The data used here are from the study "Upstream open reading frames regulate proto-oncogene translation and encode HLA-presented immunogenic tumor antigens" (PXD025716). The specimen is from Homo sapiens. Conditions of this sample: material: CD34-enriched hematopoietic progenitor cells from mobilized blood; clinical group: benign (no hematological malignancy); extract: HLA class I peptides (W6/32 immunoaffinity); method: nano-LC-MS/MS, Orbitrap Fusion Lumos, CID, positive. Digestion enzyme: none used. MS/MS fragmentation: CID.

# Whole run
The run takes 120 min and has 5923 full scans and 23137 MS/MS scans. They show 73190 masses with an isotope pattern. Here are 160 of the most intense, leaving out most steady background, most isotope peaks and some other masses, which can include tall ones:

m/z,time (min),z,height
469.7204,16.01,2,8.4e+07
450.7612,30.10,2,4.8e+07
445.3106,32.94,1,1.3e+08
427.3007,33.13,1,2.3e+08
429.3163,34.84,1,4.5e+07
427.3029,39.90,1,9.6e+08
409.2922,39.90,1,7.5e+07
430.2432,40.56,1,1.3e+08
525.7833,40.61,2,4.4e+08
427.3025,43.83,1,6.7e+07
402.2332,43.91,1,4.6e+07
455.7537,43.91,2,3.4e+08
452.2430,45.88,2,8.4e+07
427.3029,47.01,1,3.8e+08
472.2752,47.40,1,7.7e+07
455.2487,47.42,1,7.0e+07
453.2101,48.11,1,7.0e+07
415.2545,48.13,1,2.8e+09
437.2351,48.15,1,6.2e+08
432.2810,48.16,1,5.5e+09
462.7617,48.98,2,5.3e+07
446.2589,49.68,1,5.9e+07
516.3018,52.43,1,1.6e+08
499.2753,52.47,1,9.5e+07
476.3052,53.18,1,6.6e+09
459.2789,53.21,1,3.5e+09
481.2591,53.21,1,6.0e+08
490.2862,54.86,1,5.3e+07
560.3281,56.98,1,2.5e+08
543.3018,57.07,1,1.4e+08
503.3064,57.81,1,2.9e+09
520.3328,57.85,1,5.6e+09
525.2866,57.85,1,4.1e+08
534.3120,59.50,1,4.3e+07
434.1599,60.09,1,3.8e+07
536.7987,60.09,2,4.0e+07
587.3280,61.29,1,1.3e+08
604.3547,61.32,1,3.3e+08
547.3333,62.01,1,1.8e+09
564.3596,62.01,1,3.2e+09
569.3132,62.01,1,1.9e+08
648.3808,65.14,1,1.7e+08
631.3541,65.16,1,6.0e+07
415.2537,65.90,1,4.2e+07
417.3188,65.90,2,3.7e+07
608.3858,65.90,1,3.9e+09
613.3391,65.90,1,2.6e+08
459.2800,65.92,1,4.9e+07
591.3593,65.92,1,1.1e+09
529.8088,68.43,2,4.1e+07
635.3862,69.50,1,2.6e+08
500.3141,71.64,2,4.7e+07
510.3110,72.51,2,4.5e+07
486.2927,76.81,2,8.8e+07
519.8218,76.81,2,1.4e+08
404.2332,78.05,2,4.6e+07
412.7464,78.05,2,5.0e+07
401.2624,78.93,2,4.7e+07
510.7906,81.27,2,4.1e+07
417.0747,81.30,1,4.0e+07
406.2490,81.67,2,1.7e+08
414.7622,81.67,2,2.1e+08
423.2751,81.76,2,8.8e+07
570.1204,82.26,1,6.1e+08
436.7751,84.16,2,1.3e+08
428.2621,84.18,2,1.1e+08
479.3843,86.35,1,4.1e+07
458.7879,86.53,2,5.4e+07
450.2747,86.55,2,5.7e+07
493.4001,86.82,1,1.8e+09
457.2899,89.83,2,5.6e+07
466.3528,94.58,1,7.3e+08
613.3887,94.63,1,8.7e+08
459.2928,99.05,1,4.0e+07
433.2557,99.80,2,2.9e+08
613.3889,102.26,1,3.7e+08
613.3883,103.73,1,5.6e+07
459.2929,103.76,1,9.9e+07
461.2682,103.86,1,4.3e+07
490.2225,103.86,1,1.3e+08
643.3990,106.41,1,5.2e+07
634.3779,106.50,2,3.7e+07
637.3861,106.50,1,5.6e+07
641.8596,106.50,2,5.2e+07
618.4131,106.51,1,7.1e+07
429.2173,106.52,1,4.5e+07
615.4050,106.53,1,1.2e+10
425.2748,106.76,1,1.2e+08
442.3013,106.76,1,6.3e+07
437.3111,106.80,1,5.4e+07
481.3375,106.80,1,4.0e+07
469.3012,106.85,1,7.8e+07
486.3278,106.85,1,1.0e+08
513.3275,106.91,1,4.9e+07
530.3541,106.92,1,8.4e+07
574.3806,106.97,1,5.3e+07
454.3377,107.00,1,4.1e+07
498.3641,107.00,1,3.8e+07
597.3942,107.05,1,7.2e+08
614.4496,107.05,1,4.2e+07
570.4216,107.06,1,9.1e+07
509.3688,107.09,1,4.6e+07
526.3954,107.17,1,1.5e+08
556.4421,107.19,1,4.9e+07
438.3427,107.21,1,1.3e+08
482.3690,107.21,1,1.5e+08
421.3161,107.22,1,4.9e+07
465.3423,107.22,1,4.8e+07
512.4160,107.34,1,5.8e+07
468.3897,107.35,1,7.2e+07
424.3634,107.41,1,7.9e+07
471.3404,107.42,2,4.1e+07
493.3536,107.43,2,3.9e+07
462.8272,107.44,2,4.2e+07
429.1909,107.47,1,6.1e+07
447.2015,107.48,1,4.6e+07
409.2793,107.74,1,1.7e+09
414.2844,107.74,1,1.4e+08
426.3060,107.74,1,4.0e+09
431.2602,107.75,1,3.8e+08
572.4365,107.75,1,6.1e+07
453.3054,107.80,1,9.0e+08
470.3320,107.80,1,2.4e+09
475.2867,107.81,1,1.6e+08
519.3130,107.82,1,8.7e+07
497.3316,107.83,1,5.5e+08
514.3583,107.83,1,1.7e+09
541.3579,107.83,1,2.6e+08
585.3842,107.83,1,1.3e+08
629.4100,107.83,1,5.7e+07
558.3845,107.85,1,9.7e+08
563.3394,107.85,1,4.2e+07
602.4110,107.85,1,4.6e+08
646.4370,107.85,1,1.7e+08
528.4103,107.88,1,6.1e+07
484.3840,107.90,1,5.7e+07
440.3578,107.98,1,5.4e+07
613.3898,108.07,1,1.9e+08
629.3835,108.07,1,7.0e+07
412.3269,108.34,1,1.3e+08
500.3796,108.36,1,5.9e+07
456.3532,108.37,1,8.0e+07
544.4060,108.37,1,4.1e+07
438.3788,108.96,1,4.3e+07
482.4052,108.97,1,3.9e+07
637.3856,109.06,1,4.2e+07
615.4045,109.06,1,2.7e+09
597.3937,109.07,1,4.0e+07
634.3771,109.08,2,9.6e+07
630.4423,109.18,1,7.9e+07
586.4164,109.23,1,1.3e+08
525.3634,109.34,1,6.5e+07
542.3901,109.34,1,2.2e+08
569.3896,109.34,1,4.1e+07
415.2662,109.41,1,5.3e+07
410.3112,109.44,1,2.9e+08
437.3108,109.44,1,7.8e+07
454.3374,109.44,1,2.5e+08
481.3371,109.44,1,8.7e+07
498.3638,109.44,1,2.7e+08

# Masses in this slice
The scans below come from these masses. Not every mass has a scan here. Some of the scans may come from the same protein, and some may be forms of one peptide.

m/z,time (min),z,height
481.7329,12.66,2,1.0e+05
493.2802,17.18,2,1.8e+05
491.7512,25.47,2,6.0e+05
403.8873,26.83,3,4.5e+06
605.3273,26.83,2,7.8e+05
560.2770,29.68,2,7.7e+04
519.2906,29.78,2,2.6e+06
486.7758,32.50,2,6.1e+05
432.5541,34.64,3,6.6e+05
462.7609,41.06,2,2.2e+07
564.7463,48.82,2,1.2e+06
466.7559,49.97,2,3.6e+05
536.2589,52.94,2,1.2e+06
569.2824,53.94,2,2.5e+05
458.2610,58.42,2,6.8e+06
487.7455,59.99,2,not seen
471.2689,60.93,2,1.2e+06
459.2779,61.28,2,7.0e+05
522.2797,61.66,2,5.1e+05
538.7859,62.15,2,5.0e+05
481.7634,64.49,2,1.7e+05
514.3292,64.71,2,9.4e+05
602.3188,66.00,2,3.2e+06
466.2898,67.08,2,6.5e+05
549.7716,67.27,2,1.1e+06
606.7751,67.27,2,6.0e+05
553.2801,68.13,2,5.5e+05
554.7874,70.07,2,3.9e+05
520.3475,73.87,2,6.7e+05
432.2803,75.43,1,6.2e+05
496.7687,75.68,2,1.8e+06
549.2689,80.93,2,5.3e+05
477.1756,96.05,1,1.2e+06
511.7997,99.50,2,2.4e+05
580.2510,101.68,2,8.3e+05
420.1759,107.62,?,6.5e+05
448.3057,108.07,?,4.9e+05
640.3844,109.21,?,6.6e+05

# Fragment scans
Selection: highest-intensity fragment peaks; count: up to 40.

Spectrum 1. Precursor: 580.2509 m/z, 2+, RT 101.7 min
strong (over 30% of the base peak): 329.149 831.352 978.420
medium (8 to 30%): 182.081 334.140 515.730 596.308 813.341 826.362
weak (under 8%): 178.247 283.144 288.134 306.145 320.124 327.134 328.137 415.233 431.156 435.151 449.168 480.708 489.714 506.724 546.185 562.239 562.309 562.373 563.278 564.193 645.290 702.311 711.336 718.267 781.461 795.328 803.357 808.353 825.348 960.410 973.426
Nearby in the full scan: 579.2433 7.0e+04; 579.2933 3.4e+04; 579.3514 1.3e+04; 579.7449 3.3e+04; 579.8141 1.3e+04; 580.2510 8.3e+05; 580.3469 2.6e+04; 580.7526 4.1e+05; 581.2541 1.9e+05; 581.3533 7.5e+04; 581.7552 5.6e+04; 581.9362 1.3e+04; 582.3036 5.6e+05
Ions assigned: 182.081 -> y1 +Y, 329.149 -> y2 +F, 596.308 -> y5 +PGI, 711.336 -> y6 +D, 826.362 -> y7 +D, 973.426 -> y8 +F, 334.140 -> b3 +[Acetyl]-SGF, 449.168 -> b4 +D, 564.193 -> b5 +D, 718.267 -> b7 +PG, 831.352 -> b8 +I, 978.420 -> b9 +F, 808.353 -> y7-H2O, 431.156 -> b4-H2O, 546.185 -> b5-H2O, 813.341 -> b8-H2O, 960.410 -> b9-H2O, 306.145 -> a3, 803.357 -> a8, 320.124 -> internal GFD, 415.233 -> internal PGIF, 435.151 -> internal GFDD
Top hit: [Acetyl]-SGFDDPGIFY
Match confidence: 0.99

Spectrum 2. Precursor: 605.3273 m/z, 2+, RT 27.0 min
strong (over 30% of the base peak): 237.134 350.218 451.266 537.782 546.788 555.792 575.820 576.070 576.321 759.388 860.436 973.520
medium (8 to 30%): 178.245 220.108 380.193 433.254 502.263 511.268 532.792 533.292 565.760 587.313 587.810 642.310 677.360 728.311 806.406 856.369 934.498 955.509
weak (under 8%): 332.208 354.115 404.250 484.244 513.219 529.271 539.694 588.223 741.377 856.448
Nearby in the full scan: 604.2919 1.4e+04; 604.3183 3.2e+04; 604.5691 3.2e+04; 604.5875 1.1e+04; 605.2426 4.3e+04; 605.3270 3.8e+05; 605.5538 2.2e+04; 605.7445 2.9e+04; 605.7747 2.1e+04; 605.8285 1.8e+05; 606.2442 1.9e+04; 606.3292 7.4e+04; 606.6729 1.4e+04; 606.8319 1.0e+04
Ions assigned: 404.250 -> y4, 533.292 -> y5 +E, 759.388 -> y7 +PE, 380.193 -> y7++, 860.436 -> y8 +T, 973.520 -> y9 +L, 555.792 -> y10++ +H, 237.134 -> b2 +VH, 350.218 -> b3 +L, 451.266 -> b4 +T, 677.360 -> b6 +PE, 806.406 -> b7 +E, 934.498 -> b8 +K, 511.268 -> b9++ +S, 546.788 -> b10++ +A, 741.377 -> y7-H2O, 955.509 -> y9-H2O, 332.208 -> b3-H2O, 433.254 -> b4-H2O, 502.263 -> b9-H2O++, 537.782 -> b10-H2O++, 484.244 -> internal PEEK, 642.310 -> internal PEEKSA
Top hit: VHLTPEEKSAV
Match confidence: 0.99

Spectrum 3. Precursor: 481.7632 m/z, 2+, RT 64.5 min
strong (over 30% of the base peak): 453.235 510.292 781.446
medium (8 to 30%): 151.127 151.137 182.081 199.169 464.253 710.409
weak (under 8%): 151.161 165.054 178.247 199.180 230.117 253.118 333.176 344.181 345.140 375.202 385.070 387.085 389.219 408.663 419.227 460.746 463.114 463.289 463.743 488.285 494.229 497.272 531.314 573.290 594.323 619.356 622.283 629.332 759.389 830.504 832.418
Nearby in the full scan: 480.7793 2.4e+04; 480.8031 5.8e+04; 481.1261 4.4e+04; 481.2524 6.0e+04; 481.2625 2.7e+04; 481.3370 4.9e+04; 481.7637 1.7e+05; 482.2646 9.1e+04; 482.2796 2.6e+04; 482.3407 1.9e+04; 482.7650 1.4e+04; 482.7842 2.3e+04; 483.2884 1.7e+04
Ions assigned: 182.081 -> y1 +Y, 253.118 -> y2 +A, 453.235 -> y4 +TV, 510.292 -> b5, 710.409 -> b7 +TV, 781.446 -> b8 +A
Top hit: LPEGITVAY
Match confidence: 0.90

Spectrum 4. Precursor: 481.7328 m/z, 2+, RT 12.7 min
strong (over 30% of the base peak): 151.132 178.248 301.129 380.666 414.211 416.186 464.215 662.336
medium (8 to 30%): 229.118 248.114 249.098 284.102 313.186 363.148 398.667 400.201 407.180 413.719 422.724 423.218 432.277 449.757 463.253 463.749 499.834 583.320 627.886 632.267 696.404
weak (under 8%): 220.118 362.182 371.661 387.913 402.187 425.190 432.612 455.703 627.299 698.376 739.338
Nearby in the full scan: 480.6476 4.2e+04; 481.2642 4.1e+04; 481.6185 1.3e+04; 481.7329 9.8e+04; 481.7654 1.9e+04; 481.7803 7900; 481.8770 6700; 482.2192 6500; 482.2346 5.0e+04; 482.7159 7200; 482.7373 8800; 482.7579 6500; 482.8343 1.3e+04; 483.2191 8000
Ions assigned: 662.336 -> y6, 400.201 -> y7++ +H, 301.129 -> b2 +YH, 632.267 -> b5 +GHH, 380.666 -> b6++ +Q, 416.186 -> b7++ +A, 313.186 -> y3-H2O, 371.661 -> b6-H2O++, 407.180 -> b7-H2O++
Top hit: YHGHHQAL
Match confidence: 0.99

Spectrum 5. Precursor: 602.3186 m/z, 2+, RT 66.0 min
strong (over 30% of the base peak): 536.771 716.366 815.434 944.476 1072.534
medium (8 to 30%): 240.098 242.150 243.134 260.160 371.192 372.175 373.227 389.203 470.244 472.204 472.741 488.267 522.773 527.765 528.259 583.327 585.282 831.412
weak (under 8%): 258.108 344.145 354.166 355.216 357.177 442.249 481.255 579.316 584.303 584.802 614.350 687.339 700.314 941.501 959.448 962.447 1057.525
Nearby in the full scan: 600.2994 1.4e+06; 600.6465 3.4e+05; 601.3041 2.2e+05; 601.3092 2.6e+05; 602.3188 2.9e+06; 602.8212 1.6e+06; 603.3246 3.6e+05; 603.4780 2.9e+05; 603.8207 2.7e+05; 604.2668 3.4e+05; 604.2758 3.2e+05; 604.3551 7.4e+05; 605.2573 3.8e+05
Ions assigned: 260.160 -> y2 +QL, 389.203 -> y3 +E, 488.267 -> y4 +V, 831.412 -> y7 +DLD, 962.447 -> y8 +M, 373.227 -> b3 +KLM, 716.366 -> b6 +DLD, 815.434 -> b7 +V, 944.476 -> b8 +E, 472.741 -> b8++, 1072.534 -> b9 +Q, 536.771 -> b9++, 242.150 -> y2-H2O, 243.134 -> y2-NH3, 371.192 -> y3-H2O, 372.175 -> y3-NH3, 585.282 -> y5-H2O, 1057.525 -> y9-H2O, 355.216 -> b3-H2O, 470.244 -> b4-H2O, 583.327 -> b5-H2O, 527.765 -> b9-H2O++, 528.259 -> b9-NH3++, 240.098 -> internal EQ-H2O, 258.108 -> internal EQ, 344.145 -> internal DLD, 357.177 -> internal VEQ, 472.204 -> internal DVEQ
Top hit: KLMDLDVEQL
Match confidence: 0.99

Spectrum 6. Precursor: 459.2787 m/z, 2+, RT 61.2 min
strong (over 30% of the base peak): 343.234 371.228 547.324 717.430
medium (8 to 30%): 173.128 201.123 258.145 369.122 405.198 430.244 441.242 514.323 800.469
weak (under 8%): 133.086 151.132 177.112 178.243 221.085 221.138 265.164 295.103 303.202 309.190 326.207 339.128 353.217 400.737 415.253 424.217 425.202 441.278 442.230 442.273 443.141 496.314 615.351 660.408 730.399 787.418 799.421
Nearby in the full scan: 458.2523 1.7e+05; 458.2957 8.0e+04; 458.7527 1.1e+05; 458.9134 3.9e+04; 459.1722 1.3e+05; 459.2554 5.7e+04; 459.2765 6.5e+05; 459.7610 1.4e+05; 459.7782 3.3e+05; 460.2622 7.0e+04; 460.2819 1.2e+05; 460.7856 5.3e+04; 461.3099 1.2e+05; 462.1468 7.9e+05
Ions assigned: 303.202 -> y3 +GKV, 547.324 -> y5 +PF, 660.408 -> y6 +L, 717.430 -> y7 +G, 201.123 -> b2 +SL, 258.145 -> b3 +G, 371.228 -> b4 +L, 615.351 -> b6 +PF, 800.469 -> b8 +GK, 400.737 -> b8++, 353.217 -> b4-H2O, 173.128 -> a2, 343.234 -> a4, 430.244 -> internal PFGK
Top hit: SLGLPFGKV
Match confidence: 0.90

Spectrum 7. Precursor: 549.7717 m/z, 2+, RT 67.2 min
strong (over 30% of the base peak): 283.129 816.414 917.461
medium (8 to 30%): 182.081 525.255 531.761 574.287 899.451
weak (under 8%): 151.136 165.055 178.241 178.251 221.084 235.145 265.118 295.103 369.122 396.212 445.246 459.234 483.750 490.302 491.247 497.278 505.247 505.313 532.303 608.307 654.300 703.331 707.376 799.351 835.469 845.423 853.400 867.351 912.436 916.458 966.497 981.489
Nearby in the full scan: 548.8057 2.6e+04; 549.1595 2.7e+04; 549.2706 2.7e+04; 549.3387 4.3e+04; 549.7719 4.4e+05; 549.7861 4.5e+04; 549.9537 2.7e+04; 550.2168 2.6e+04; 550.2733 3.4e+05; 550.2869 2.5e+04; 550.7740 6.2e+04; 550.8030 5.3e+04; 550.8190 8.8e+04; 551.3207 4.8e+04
Ions assigned: 182.081 -> y1 +Y, 283.129 -> y2 +T, 396.212 -> y3 +I, 525.255 -> y4 +E, 654.300 -> y5 +E, 445.246 -> b4, 574.287 -> b5 +E, 703.331 -> b6 +E, 816.414 -> b7 +I, 917.461 -> b8 +T, 265.118 -> y2-H2O, 799.351 -> y6-H2O, 912.436 -> y7-H2O, 899.451 -> b8-H2O
Top hit: APLYEEITY
Match confidence: 0.99

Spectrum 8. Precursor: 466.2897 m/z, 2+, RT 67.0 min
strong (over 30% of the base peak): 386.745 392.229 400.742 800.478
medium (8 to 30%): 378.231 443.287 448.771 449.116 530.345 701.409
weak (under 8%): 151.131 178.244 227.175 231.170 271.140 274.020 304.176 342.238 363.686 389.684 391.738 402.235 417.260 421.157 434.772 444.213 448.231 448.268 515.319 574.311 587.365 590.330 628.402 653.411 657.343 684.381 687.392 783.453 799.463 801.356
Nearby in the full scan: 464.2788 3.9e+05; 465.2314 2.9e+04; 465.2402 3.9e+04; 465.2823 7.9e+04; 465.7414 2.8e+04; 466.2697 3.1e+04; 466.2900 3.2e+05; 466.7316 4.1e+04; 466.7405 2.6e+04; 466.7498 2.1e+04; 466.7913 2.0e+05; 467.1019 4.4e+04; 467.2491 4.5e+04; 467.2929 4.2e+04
Ions assigned: 231.170 -> y2 +VL, 402.235 -> y4 +GN, 515.319 -> y5 +L, 628.402 -> y6 +L, 304.176 -> b2 +FR, 417.260 -> b3 +L, 530.345 -> b4 +L, 587.365 -> b5 +G, 701.409 -> b6 +N, 800.478 -> b7 +V, 400.742 -> b7++, 684.381 -> b6-NH3, 783.453 -> b7-NH3, 391.738 -> b7-H2O++, 392.229 -> b7-NH3++, 227.175 -> internal LL, 271.140 -> internal GNV
Top hit: FRLLGNVL
Match confidence: 0.99

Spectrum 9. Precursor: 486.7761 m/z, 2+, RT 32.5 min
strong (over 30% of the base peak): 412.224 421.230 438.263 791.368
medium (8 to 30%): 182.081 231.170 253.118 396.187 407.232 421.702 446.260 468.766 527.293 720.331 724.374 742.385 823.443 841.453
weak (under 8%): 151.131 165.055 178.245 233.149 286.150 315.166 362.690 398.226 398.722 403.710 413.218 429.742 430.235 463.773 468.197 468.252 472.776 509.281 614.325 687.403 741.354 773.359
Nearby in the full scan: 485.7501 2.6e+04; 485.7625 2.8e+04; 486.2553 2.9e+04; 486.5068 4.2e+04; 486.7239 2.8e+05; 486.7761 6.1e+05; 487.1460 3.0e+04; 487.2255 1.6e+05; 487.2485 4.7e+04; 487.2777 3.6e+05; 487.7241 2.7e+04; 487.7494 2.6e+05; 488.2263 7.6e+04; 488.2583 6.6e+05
Ions assigned: 231.170 -> y2 +VL, 446.260 -> y4 +SQ, 687.403 -> y6 +LQ, 286.150 -> b2 +ER, 527.293 -> b4 +LQ, 614.325 -> b5 +S, 742.385 -> b6 +Q, 841.453 -> b7 +V, 421.230 -> b7++, 509.281 -> b4-H2O, 724.374 -> b6-H2O, 362.690 -> b6-H2O++, 823.443 -> b7-H2O, 412.224 -> b7-H2O++, 315.166 -> internal SQV
Top hit: ERLQSQVL
Match confidence: 0.99

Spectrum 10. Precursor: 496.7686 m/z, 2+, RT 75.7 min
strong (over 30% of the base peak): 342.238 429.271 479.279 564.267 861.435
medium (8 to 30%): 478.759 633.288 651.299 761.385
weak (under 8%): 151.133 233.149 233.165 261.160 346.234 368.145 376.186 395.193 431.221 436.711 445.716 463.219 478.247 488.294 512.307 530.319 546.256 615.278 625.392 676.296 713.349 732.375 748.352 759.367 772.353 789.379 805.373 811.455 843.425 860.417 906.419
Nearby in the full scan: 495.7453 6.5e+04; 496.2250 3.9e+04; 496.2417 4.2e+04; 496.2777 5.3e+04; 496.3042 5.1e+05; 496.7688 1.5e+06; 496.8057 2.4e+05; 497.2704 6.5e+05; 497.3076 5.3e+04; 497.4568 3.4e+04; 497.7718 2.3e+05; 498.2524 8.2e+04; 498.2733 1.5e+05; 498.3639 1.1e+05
Ions assigned: 342.238 -> y3 +PLL, 429.271 -> y4 +S, 530.319 -> y5 +T, 732.375 -> y7 +DS, 261.160 -> b2 +FL, 376.186 -> b3 +D, 463.219 -> b4 +S, 564.267 -> b5 +T, 651.299 -> b6 +S, 748.352 -> b7 +P, 861.435 -> b8 +L, 512.307 -> y5-H2O, 546.256 -> b5-H2O, 633.288 -> b6-H2O, 843.425 -> b8-H2O, 233.165 -> a2
Top hit: FLDSTSPLL
Match confidence: 0.99

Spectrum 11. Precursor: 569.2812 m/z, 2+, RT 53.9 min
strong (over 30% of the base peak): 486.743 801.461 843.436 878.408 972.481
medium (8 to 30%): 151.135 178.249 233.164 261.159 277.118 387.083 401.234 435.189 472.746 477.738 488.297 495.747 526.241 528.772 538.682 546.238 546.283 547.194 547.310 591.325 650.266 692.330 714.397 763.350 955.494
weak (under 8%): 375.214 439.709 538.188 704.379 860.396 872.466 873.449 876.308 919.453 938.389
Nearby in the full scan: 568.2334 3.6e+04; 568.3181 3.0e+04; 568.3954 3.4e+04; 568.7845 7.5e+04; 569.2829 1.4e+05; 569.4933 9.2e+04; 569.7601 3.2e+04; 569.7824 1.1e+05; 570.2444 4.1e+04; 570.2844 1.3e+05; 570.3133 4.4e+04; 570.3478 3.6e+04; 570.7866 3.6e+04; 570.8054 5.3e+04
Ions assigned: 650.266 -> y5, 763.350 -> y6 +L, 919.453 -> y7 +R, 495.747 -> y8++ +A, 375.214 -> b3 +FAR, 488.297 -> b4 +L, 714.397 -> b6 +PE, 843.436 -> b7 +E, 972.481 -> b8 +E, 486.743 -> b8++, 277.118 -> y2-H2O, 477.738 -> b8-H2O++
Top hit: FARLPEEEF
Match confidence: 0.99

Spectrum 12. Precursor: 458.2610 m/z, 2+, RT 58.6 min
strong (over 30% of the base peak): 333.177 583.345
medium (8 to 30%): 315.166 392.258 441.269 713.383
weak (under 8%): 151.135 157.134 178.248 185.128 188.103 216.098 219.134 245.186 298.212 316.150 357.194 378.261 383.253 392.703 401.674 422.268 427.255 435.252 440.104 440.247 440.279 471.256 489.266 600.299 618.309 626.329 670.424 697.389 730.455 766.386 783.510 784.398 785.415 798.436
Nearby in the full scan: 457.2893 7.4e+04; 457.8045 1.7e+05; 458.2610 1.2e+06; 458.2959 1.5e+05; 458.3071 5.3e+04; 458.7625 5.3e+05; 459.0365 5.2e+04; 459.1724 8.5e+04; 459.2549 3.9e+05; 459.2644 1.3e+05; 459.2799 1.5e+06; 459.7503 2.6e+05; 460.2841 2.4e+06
Ions assigned: 219.134 -> y2 +TV, 333.177 -> y3 +N, 489.266 -> y5 +GV, 618.309 -> y6 +E, 185.128 -> b2 +AL, 298.212 -> b3 +L, 427.255 -> b4 +E, 583.345 -> b6 +GV, 697.389 -> b7 +N, 798.436 -> b8 +T, 315.166 -> y3-H2O, 316.150 -> y3-NH3, 471.256 -> y5-H2O, 600.299 -> y6-H2O, 713.383 -> y7-H2O, 157.134 -> a2, 188.103 -> internal NT-CO, 216.098 -> internal NT
Top hit: ALLEGVNTV
Match confidence: 0.99

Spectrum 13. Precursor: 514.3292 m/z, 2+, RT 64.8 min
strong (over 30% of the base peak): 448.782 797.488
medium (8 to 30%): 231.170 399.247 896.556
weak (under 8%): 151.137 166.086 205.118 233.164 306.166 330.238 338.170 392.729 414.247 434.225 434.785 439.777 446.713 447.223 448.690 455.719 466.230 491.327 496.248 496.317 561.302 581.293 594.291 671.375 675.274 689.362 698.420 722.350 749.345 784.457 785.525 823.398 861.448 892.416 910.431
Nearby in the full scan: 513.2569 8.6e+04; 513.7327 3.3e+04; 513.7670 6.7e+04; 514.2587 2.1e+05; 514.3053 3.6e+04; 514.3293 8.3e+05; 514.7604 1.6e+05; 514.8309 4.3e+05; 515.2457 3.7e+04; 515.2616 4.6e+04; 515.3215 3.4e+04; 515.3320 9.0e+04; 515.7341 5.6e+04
Ions assigned: 231.170 -> y2 +VL, 330.238 -> y3 +V, 698.420 -> b6, 797.488 -> b7 +V, 399.247 -> b7++, 896.556 -> b8 +V, 448.782 -> b8++, 439.777 -> b8-H2O++
Top hit: RSLLEVVVL
Match confidence: 0.50
Also possible: RLLESVVVL (0.30)

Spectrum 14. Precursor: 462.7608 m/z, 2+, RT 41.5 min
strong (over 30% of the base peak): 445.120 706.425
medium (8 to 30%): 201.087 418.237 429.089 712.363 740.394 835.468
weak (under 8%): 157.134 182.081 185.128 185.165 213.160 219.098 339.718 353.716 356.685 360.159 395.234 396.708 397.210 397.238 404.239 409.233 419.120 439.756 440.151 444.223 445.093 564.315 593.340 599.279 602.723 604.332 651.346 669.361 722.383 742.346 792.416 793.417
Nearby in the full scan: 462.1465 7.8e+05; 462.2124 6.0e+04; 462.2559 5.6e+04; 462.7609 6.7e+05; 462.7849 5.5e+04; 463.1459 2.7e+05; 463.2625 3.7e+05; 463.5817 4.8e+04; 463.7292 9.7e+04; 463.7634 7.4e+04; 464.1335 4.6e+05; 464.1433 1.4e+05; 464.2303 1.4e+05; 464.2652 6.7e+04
Ions assigned: 219.098 -> y2 +EA, 669.361 -> y6, 740.394 -> y7 +A, 185.128 -> b2 +AL, 593.340 -> b6, 706.425 -> b7 +I, 353.716 -> b7++, 835.468 -> b8 +E, 418.237 -> b8++, 201.087 -> y2-H2O, 564.315 -> y5-H2O, 651.346 -> y6-H2O, 722.383 -> y7-H2O, 409.233 -> b8-H2O++, 157.134 -> a2
Top hit: ALASHLIEA
Match confidence: 0.99

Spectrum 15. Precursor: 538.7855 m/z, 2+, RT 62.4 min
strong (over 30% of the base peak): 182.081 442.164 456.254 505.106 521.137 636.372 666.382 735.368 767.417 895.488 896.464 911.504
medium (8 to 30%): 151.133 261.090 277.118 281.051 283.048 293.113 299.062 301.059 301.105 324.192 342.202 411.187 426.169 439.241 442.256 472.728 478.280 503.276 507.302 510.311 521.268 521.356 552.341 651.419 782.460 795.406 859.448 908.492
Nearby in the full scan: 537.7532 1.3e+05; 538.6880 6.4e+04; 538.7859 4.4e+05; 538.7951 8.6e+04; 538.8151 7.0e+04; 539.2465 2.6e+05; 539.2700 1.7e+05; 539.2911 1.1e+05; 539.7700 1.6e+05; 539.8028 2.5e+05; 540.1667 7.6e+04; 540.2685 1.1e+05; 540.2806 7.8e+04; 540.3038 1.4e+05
Ions assigned: 182.081 -> y1 +Y, 411.187 -> y3 +TQ, 735.368 -> y6 +PIN, 342.202 -> b3 +EVL, 552.341 -> b5 +PI, 666.382 -> b6 +N, 895.488 -> b8 +TQ, 293.113 -> y2-NH3, 324.192 -> b3-H2O
Top hit: EVLPINTQY
Match confidence: 0.99
Apparently also in the isolation window: APLKLQMEF [z=2] - 426.169 -> y3, 651.419 -> b6, 782.460 -> b7, 795.406 -> y6, 908.492 -> y7, 911.504 -> b8

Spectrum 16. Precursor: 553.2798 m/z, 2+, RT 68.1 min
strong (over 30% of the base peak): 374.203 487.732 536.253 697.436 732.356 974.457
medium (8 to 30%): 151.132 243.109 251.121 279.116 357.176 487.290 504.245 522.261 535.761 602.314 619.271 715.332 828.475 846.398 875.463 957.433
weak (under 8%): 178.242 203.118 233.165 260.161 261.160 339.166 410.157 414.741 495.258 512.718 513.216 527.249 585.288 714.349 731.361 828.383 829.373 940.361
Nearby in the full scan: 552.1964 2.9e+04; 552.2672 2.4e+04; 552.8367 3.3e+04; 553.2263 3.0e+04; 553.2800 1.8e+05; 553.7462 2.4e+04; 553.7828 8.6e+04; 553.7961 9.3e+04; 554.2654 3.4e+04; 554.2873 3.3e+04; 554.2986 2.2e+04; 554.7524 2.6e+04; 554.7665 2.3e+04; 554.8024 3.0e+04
Ions assigned: 260.161 -> y2 +QL, 374.203 -> y3 +N, 487.290 -> y4 +L, 602.314 -> y5 +D, 731.361 -> y6 +E, 261.160 -> b2 +FL, 504.245 -> b4 +NE, 619.271 -> b5 +D, 732.356 -> b6 +L, 846.398 -> b7 +N, 974.457 -> b8 +Q, 357.176 -> y3-NH3, 585.288 -> y5-NH3, 714.349 -> b6-H2O, 715.332 -> b6-NH3, 828.383 -> b7-H2O, 829.373 -> b7-NH3, 957.433 -> b8-NH3, 233.165 -> a2, 243.109 -> internal NQ
Top hit: FLNEDLNQL
Match confidence: 0.99

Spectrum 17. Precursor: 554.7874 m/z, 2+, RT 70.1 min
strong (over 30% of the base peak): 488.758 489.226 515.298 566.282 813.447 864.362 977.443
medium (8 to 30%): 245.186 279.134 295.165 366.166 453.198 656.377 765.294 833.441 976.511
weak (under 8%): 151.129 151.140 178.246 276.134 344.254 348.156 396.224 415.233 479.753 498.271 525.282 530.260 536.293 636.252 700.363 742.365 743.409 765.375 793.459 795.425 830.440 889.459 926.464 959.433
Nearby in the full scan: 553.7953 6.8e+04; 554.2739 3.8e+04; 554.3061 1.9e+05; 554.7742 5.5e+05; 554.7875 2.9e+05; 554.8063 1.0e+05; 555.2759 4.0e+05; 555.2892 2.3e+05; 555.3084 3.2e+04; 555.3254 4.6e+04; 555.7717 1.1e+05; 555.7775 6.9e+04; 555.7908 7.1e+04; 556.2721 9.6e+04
Ions assigned: 279.134 -> y2 +PY, 366.166 -> y3 +S, 453.198 -> y4 +S, 566.282 -> y5 +I, 833.441 -> y8 +PGI, 276.134 -> b3 +FGA, 656.377 -> b7, 743.409 -> b8 +S, 830.440 -> b9 +S, 348.156 -> y3-H2O, 525.282 -> b6-H2O
Top hit: FGAPGIISSPY
Match confidence: 0.99
Apparently also in the isolation window: IYDEDEVLL [z=2] - 245.186 -> y2, 344.254 -> y3, 636.252 -> b5, 765.294 -> b6, 864.362 -> b7, 977.443 -> b8

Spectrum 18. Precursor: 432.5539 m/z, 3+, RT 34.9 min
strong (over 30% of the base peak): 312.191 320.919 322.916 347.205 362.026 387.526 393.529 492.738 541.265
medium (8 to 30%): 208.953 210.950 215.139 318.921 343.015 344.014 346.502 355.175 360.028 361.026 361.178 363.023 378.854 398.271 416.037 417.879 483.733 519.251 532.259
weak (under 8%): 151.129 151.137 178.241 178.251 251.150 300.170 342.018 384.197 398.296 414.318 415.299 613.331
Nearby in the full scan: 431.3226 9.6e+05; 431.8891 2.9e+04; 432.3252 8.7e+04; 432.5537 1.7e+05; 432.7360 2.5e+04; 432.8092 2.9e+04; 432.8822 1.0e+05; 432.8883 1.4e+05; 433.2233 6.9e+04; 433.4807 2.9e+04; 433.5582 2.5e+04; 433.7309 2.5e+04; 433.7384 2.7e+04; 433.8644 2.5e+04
Ions assigned: 215.139 -> y2 +PV, 312.191 -> y3 +P, 492.738 -> b8++, 541.265 -> b9++ +P, 483.733 -> b8-H2O++, 532.259 -> b9-H2O++
Top hit: HHFGKEFTPPV
Match confidence: 0.50

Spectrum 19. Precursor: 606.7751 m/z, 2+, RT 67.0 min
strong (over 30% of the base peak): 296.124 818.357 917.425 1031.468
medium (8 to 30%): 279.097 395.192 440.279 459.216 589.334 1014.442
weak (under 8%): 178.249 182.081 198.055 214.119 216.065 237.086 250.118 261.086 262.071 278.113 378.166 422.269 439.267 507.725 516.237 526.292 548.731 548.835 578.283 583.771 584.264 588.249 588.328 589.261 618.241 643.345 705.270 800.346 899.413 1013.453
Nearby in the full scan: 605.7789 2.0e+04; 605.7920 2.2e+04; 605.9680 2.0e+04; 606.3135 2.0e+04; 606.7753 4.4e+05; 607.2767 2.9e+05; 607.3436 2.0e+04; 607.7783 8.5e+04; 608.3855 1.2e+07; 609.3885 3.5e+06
Ions assigned: 182.081 -> y1 +Y, 296.124 -> y2 +N, 395.192 -> y3 +V, 618.241 -> b5, 705.270 -> b6 +S, 818.357 -> b7 +I, 917.425 -> b8 +V, 1031.468 -> b9 +N, 278.113 -> y2-H2O, 279.097 -> y2-NH3, 378.166 -> y3-NH3, 578.283 -> y5-NH3, 800.346 -> b7-H2O, 899.413 -> b8-H2O, 1013.453 -> b9-H2O, 1014.442 -> b9-NH3, 214.119 -> internal VN
Top hit: FPDEESIVNY
Match confidence: 0.95

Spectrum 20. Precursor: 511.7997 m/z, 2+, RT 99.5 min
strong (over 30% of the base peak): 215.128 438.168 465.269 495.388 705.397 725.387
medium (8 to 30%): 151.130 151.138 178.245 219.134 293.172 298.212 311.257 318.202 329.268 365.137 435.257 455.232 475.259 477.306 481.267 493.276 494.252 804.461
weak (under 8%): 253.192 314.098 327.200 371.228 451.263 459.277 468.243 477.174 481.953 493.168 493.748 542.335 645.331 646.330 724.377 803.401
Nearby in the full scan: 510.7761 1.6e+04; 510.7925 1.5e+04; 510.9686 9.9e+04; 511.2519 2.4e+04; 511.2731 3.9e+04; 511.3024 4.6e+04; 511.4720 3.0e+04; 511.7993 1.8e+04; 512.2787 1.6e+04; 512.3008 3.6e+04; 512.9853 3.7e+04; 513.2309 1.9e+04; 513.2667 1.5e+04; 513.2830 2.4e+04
Ions assigned: 219.134 -> y2 +SL, 318.202 -> y3 +V, 481.267 -> y4 +Y, 725.387 -> y6 +PF, 298.212 -> b3 +AIL, 542.335 -> b5 +PF, 705.397 -> b6 +Y, 804.461 -> b7 +V
Top hit: AILPFYVSL
Match confidence: 0.50
Also possible: ALLPFYVSL (0.50)

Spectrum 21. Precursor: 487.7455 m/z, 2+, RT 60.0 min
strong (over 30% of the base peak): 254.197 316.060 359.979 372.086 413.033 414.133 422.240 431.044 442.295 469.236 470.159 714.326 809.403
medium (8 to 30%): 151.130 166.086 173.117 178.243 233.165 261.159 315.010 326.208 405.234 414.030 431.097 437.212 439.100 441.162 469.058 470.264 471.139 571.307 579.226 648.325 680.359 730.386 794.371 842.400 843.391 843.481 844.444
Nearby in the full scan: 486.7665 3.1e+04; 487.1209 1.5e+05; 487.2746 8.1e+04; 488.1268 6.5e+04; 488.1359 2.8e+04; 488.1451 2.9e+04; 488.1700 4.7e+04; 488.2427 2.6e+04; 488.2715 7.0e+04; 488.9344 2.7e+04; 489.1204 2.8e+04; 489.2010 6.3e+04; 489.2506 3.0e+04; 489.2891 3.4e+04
Ions assigned: 166.086 -> y1 +F, 437.212 -> y4 +AAE, 680.359 -> b7, 809.403 -> b8 +E, 843.391 -> y8-H2O
Top hit: LPTPEAAEF
Match confidence: 0.90

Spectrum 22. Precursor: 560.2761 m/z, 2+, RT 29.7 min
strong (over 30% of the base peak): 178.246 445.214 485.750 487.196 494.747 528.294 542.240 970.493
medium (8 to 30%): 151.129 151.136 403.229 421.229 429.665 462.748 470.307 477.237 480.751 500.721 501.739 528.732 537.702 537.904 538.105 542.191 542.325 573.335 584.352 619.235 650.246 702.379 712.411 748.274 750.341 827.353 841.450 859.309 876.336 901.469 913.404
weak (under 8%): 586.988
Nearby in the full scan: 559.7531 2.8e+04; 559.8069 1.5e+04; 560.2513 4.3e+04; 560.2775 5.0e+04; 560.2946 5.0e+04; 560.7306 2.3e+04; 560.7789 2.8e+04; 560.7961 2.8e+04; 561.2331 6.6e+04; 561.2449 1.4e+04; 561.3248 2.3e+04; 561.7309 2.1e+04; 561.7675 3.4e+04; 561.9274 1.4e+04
Ions assigned: 650.246 -> y5, 470.307 -> b4, 584.352 -> b5 +N, 712.411 -> b6 +Q, 841.450 -> b7 +E, 421.229 -> b7++, 970.493 -> b8 +E, 485.750 -> b8++, 477.237 -> b8-NH3++
Top hit: TRVLNQEEM
Match confidence: 0.99
Apparently also in the isolation window: FPQEGMHQM[Oxidation] [z=2] - 619.235 -> y5, 748.274 -> y6, 827.353 -> b7, 876.336 -> y7

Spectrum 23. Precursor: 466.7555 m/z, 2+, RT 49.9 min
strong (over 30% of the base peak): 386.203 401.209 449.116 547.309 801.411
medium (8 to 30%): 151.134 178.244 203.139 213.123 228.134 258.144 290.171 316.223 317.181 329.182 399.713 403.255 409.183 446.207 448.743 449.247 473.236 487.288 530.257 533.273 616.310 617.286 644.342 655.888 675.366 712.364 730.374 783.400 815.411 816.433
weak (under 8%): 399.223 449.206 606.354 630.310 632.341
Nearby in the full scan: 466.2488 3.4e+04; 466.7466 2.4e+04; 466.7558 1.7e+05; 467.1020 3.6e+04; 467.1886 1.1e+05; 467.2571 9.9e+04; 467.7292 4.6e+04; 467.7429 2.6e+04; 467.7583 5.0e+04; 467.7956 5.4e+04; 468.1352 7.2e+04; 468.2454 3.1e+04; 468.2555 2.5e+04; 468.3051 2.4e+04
Ions assigned: 203.139 -> y2 +AL, 316.223 -> y3 +L, 403.255 -> y4 +S, 547.309 -> y6 +SG, 675.366 -> y7 +Q, 258.144 -> b3 +SAV, 386.203 -> b4 +Q, 473.236 -> b5 +S, 530.257 -> b6 +G, 617.286 -> b7 +S, 730.374 -> b8 +L, 801.411 -> b9 +A, 712.364 -> b8-H2O, 783.400 -> b9-H2O, 228.134 -> internal VQ, 329.182 -> internal GSLA
Top hit: SAVQSGSLAL
Match confidence: 0.99

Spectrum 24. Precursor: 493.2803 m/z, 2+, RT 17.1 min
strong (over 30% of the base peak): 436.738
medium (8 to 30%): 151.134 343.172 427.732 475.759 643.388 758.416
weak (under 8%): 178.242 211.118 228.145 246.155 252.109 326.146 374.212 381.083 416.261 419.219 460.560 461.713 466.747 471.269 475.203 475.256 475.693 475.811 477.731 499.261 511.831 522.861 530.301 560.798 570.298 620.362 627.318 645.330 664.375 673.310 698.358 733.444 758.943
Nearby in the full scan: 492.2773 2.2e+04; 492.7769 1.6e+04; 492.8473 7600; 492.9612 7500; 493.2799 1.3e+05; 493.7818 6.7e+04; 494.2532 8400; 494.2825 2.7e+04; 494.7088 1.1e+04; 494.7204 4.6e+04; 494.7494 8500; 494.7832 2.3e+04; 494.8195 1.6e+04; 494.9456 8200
Ions assigned: 416.261 -> y3 +QRL, 643.388 -> y6 +GVA, 758.416 -> y7 +D, 228.145 -> b2 +AR, 343.172 -> b3 +D, 499.261 -> b5 +GV, 570.298 -> b6 +A, 698.358 -> b7 +Q, 427.732 -> b8++ +R, 211.118 -> b2-NH3, 326.146 -> b3-NH3, 419.219 -> b8-NH3++, 471.269 -> a5
Top hit: ARDGVAQRL
Match confidence: 0.99

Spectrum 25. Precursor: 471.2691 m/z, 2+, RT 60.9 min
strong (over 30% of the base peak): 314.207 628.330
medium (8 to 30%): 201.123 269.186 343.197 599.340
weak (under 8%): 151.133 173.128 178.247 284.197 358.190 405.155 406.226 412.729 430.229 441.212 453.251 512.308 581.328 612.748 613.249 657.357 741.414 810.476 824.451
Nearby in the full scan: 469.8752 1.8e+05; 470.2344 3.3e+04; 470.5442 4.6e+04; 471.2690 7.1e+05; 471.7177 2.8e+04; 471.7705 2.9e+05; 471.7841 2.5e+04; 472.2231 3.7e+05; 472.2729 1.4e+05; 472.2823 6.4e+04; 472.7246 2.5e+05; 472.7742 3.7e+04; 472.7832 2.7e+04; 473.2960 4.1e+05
Ions assigned: 343.197 -> y3 +PQV, 430.229 -> y4 +S, 628.330 -> y6 +PT, 741.414 -> y7 +I, 201.123 -> b2 +SL, 314.207 -> b3 +I, 512.308 -> b5 +PT, 599.340 -> b6 +S, 824.451 -> b8 +PQ, 581.328 -> b6-H2O, 173.128 -> a2
Top hit: SLIPTSPQV
Match confidence: 0.99

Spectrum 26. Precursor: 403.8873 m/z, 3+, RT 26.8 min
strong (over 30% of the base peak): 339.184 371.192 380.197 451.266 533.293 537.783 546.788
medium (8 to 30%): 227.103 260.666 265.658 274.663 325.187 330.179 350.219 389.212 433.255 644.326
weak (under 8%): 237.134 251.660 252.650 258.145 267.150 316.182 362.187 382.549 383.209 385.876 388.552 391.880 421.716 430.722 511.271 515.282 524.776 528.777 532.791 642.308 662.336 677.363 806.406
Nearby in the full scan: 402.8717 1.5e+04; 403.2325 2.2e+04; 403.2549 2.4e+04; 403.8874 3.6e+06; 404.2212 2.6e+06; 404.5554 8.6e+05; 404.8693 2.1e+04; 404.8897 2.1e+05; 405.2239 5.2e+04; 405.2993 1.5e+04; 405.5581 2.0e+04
Same neutral mass as scan 2, in a different charge state and at about the same time. The peaks in common include that scan's b3, b4, b6, b7, b9++, b10++, y5 and y7++.
Ions assigned: 533.293 -> y5, 267.150 -> y5++, 662.336 -> y6 +E, 380.197 -> y7++ +P, 430.722 -> y8++ +T, 237.134 -> b2 +VH, 350.219 -> b3 +L, 451.266 -> b4 +T, 274.663 -> b5++ +P, 677.363 -> b6 +E, 339.184 -> b6++, 806.406 -> b7 +E, 511.271 -> b9++ +KS, 546.788 -> b10++ +A, 258.145 -> y3-H2O, 515.282 -> y5-H2O, 644.326 -> y6-H2O, 371.192 -> y7-H2O++, 421.716 -> y8-H2O++, 433.255 -> b4-H2O, 265.658 -> b5-H2O++, 330.179 -> b6-H2O++, 537.783 -> b10-H2O++, 227.103 -> internal PE, 642.308 -> internal PEEKSA
Top hit: VHLTPEEKSAV
Match confidence: 0.99

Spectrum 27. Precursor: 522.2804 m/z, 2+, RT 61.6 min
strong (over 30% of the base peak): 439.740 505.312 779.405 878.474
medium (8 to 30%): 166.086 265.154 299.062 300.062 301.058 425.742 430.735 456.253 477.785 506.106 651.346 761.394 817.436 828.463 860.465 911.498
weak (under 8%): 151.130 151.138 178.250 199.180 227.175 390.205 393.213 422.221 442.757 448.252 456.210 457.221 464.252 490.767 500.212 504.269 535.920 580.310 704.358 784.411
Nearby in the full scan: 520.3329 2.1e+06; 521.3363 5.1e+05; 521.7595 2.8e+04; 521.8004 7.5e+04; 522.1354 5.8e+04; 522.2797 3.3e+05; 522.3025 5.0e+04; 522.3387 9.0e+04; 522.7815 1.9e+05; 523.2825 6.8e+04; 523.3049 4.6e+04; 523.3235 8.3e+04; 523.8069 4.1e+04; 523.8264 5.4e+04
Ions assigned: 166.086 -> y1 +F, 265.154 -> y2 +V, 393.213 -> y3 +Q, 464.252 -> y4 +A, 580.310 -> b5, 651.346 -> b6 +A, 779.405 -> b7 +Q, 390.205 -> b7++, 878.474 -> b8 +V, 439.740 -> b8++, 761.394 -> b7-H2O, 860.465 -> b8-H2O, 430.735 -> b8-H2O++
Top hit: EHISLAQVF
Match confidence: 0.99

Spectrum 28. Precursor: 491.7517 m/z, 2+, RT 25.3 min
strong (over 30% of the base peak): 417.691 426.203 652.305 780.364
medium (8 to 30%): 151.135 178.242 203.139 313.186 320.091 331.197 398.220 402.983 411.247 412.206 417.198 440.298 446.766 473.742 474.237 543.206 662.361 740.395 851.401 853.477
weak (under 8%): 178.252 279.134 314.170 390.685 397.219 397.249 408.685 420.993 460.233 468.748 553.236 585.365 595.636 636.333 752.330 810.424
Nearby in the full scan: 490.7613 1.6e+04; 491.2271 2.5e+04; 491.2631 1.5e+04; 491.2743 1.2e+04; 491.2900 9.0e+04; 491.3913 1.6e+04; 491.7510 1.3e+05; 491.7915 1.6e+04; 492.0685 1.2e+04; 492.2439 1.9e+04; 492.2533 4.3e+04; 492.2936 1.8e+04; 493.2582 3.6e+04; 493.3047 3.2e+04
Ions assigned: 203.139 -> y2 +AL, 331.197 -> y3 +Q, 553.236 -> b5, 652.305 -> b6 +V, 780.364 -> b7 +Q, 390.685 -> b7++, 851.401 -> b8 +A, 426.203 -> b8++, 313.186 -> y3-H2O, 314.170 -> y3-NH3, 417.198 -> b8-H2O++, 417.691 -> b8-NH3++
Top hit: THDQAVQAL
Match confidence: 0.99

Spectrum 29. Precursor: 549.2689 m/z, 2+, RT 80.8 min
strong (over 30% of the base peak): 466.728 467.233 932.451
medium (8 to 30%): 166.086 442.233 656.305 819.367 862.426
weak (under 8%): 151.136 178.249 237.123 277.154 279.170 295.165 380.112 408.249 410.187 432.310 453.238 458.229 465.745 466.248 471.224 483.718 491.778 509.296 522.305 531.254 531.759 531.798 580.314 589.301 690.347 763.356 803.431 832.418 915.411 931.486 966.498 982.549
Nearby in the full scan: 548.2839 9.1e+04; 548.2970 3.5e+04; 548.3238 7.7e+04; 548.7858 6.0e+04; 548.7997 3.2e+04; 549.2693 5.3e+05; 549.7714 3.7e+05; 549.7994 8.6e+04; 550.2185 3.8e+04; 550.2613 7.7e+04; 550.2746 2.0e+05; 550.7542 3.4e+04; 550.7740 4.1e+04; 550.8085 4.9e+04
Ions assigned: 166.086 -> y1 +F, 279.170 -> y2 +L, 442.233 -> y3 +Y, 471.224 -> b4, 656.305 -> b6 +AN, 819.367 -> b7 +Y, 932.451 -> b8 +L, 277.154 -> internal YL
Top hit: FPPEANYLF
Match confidence: 0.99

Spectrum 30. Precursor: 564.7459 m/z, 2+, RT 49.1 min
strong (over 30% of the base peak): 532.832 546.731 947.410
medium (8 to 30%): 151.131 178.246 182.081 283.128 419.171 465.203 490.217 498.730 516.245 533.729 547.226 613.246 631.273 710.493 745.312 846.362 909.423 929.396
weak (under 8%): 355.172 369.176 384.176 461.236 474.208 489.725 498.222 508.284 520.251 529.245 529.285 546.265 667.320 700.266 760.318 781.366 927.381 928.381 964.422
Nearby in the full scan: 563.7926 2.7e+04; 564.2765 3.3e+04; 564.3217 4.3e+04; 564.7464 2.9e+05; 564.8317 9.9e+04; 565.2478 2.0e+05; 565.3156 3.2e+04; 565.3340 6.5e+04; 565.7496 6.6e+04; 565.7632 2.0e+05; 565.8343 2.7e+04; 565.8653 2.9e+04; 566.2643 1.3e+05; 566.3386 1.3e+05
Ions assigned: 182.081 -> y1 +Y, 283.128 -> y2 +T, 384.176 -> y3 +T, 498.222 -> y4 +N, 613.246 -> y5 +D, 760.318 -> y6 +F, 369.176 -> b4, 516.245 -> b5 +F, 631.273 -> b6 +D, 745.312 -> b7 +N, 846.362 -> b8 +T, 947.410 -> b9 +T, 927.381 -> y8-NH3, 929.396 -> b9-H2O
Top hit: SPPSFDNTTY
Match confidence: 0.99

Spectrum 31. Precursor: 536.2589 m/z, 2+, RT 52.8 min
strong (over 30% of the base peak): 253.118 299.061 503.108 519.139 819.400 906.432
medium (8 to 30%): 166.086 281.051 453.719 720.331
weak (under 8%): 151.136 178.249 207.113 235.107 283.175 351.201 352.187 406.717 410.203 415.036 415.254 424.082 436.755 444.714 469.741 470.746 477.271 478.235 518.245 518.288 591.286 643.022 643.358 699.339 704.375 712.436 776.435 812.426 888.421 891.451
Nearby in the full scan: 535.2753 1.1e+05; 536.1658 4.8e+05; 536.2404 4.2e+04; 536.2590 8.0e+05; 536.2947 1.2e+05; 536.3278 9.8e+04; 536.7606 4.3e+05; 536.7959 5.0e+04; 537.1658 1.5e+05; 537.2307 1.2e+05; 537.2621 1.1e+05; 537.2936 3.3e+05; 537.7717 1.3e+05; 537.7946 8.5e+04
Ions assigned: 166.086 -> y1 +F, 253.118 -> y2 +S, 352.187 -> y3 +V, 591.286 -> b5, 720.331 -> b6 +E, 819.400 -> b7 +V, 410.203 -> b7++, 906.432 -> b8 +S, 453.719 -> b8++, 235.107 -> y2-H2O, 469.741 -> y8-H2O++, 888.421 -> b8-H2O, 444.714 -> b8-H2O++, 704.375 -> internal PLHQEV
Top hit: DPLHQEVSF
Match confidence: 0.99

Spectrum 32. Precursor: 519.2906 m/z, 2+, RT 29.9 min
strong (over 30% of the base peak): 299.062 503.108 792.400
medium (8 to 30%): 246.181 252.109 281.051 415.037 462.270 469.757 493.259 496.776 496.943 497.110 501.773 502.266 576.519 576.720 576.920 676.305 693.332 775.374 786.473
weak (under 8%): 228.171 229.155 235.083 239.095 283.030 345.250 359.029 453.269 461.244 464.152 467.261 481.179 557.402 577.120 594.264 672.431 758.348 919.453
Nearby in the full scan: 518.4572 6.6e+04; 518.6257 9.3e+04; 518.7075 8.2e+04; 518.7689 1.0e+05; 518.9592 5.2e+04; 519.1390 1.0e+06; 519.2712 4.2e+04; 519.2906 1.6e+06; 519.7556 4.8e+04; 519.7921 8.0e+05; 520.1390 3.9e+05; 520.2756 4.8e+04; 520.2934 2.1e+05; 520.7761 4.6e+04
Ions assigned: 246.181 -> y2 +KV, 345.250 -> y3 +V, 557.402 -> y5 +LV, 672.431 -> y6 +D, 786.473 -> y7 +N, 462.270 -> y8++ +H, 252.109 -> b2 +NH, 481.179 -> b4 +ND, 594.264 -> b5 +L, 693.332 -> b6 +V, 792.400 -> b7 +V, 228.171 -> y2-H2O, 229.155 -> y2-NH3, 235.083 -> b2-NH3, 464.152 -> b4-NH3, 676.305 -> b6-NH3, 775.374 -> b7-NH3
Top hit: NHNDLVVKV
Match confidence: 0.99

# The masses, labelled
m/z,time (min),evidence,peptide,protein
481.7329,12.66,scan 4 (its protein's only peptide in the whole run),YHGHHQAL,ANKRD28 (rests on one peptide)
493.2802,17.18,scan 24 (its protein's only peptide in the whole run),ARDGVAQRL,IFI35 (rests on one peptide)
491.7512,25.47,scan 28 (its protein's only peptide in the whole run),THDQAVQAL,SNTB2 (rests on one peptide)
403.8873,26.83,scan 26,VHLTPEEKSAV,HBB (or a close relative)
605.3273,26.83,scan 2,VHLTPEEKSAV,HBB (or a close relative)
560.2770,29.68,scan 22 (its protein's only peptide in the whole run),TRVLNQEEM,CARD16 (rests on one peptide)
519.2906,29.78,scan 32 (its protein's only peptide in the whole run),NHNDLVVKV,ARMCX1 (rests on one peptide)
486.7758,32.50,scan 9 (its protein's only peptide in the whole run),ERLQSQVL,NDUFAF3 (rests on one peptide)
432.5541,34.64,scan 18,HHFGKEFTPPV (only a guess),"HBB (or a close relative), if the peptide is right"
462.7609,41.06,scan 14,ALASHLIEA,EHD2
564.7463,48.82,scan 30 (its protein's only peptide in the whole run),SPPSFDNTTY,TREML1 (rests on one peptide)
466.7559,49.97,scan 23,SAVQSGSLAL,PTBP3
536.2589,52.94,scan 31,DPLHQEVSF,RNF38
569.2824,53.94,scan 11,FARLPEEEF,FLII
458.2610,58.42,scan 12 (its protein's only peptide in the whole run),ALLEGVNTV,DPPA4 (rests on one peptide)
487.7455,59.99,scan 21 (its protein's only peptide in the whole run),LPTPEAAEF,KDM4A (rests on one peptide)
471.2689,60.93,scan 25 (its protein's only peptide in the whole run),SLIPTSPQV,SAMD4B (rests on one peptide)
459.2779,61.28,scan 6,SLGLPFGKV,PTBP3 (or a close relative)
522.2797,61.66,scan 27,EHISLAQVF,ABCA2
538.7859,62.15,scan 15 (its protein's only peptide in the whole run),EVLPINTQY,SLC25A46 (rests on one peptide)
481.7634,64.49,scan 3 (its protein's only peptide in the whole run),LPEGITVAY,UBA5 (rests on one peptide)
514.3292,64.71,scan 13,RSLLEVVVL (uncertain),-
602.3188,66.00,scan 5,KLMDLDVEQL,PCNA
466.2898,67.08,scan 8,FRLLGNVL,HBB (or a close relative)
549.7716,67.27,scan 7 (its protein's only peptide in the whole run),APLYEEITY,MGRN1 (rests on one peptide)
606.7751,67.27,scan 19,FPDEESIVNY,ABCA2
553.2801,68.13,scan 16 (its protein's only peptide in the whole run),FLNEDLNQL,NOC3L (rests on one peptide)
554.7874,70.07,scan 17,FGAPGIISSPY,PTBP3
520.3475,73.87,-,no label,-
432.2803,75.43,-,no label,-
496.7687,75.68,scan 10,FLDSTSPLL,ECPAS
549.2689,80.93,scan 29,FPPEANYLF,PPP1CB
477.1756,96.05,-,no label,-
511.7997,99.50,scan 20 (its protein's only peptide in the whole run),AILPFYVSL (I or L uncertain),KCNF1 (or a close relative) (rests on one peptide)
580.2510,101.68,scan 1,[Acetyl]-SGFDDPGIFY,MCM5
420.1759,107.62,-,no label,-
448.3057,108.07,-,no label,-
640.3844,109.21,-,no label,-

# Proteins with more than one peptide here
- Scans 2, 8 and 26: 2 peptides of Hemoglobin subunit beta (HBB, P68871). These scans cover residues 2-12 and 104-111 of its 147 residues. 1 of the peptides could also come from a close relative. Scan 18 may belong here too.
- Scans 6, 17 and 23: 3 peptides of Polypyrimidine tract-binding protein 3 (PTBP3, O95758). These scans cover residues 77-85, 155-164 and 295-305 of its 552 residues. 1 of the peptides could also come from a close relative.
- Scans 19 and 27: 2 peptides of ATP-binding cassette sub-family A member 2 (ABCA2, Q9BZC7). These scans cover residues 582-591 and 2323-2331 of its 2435 residues.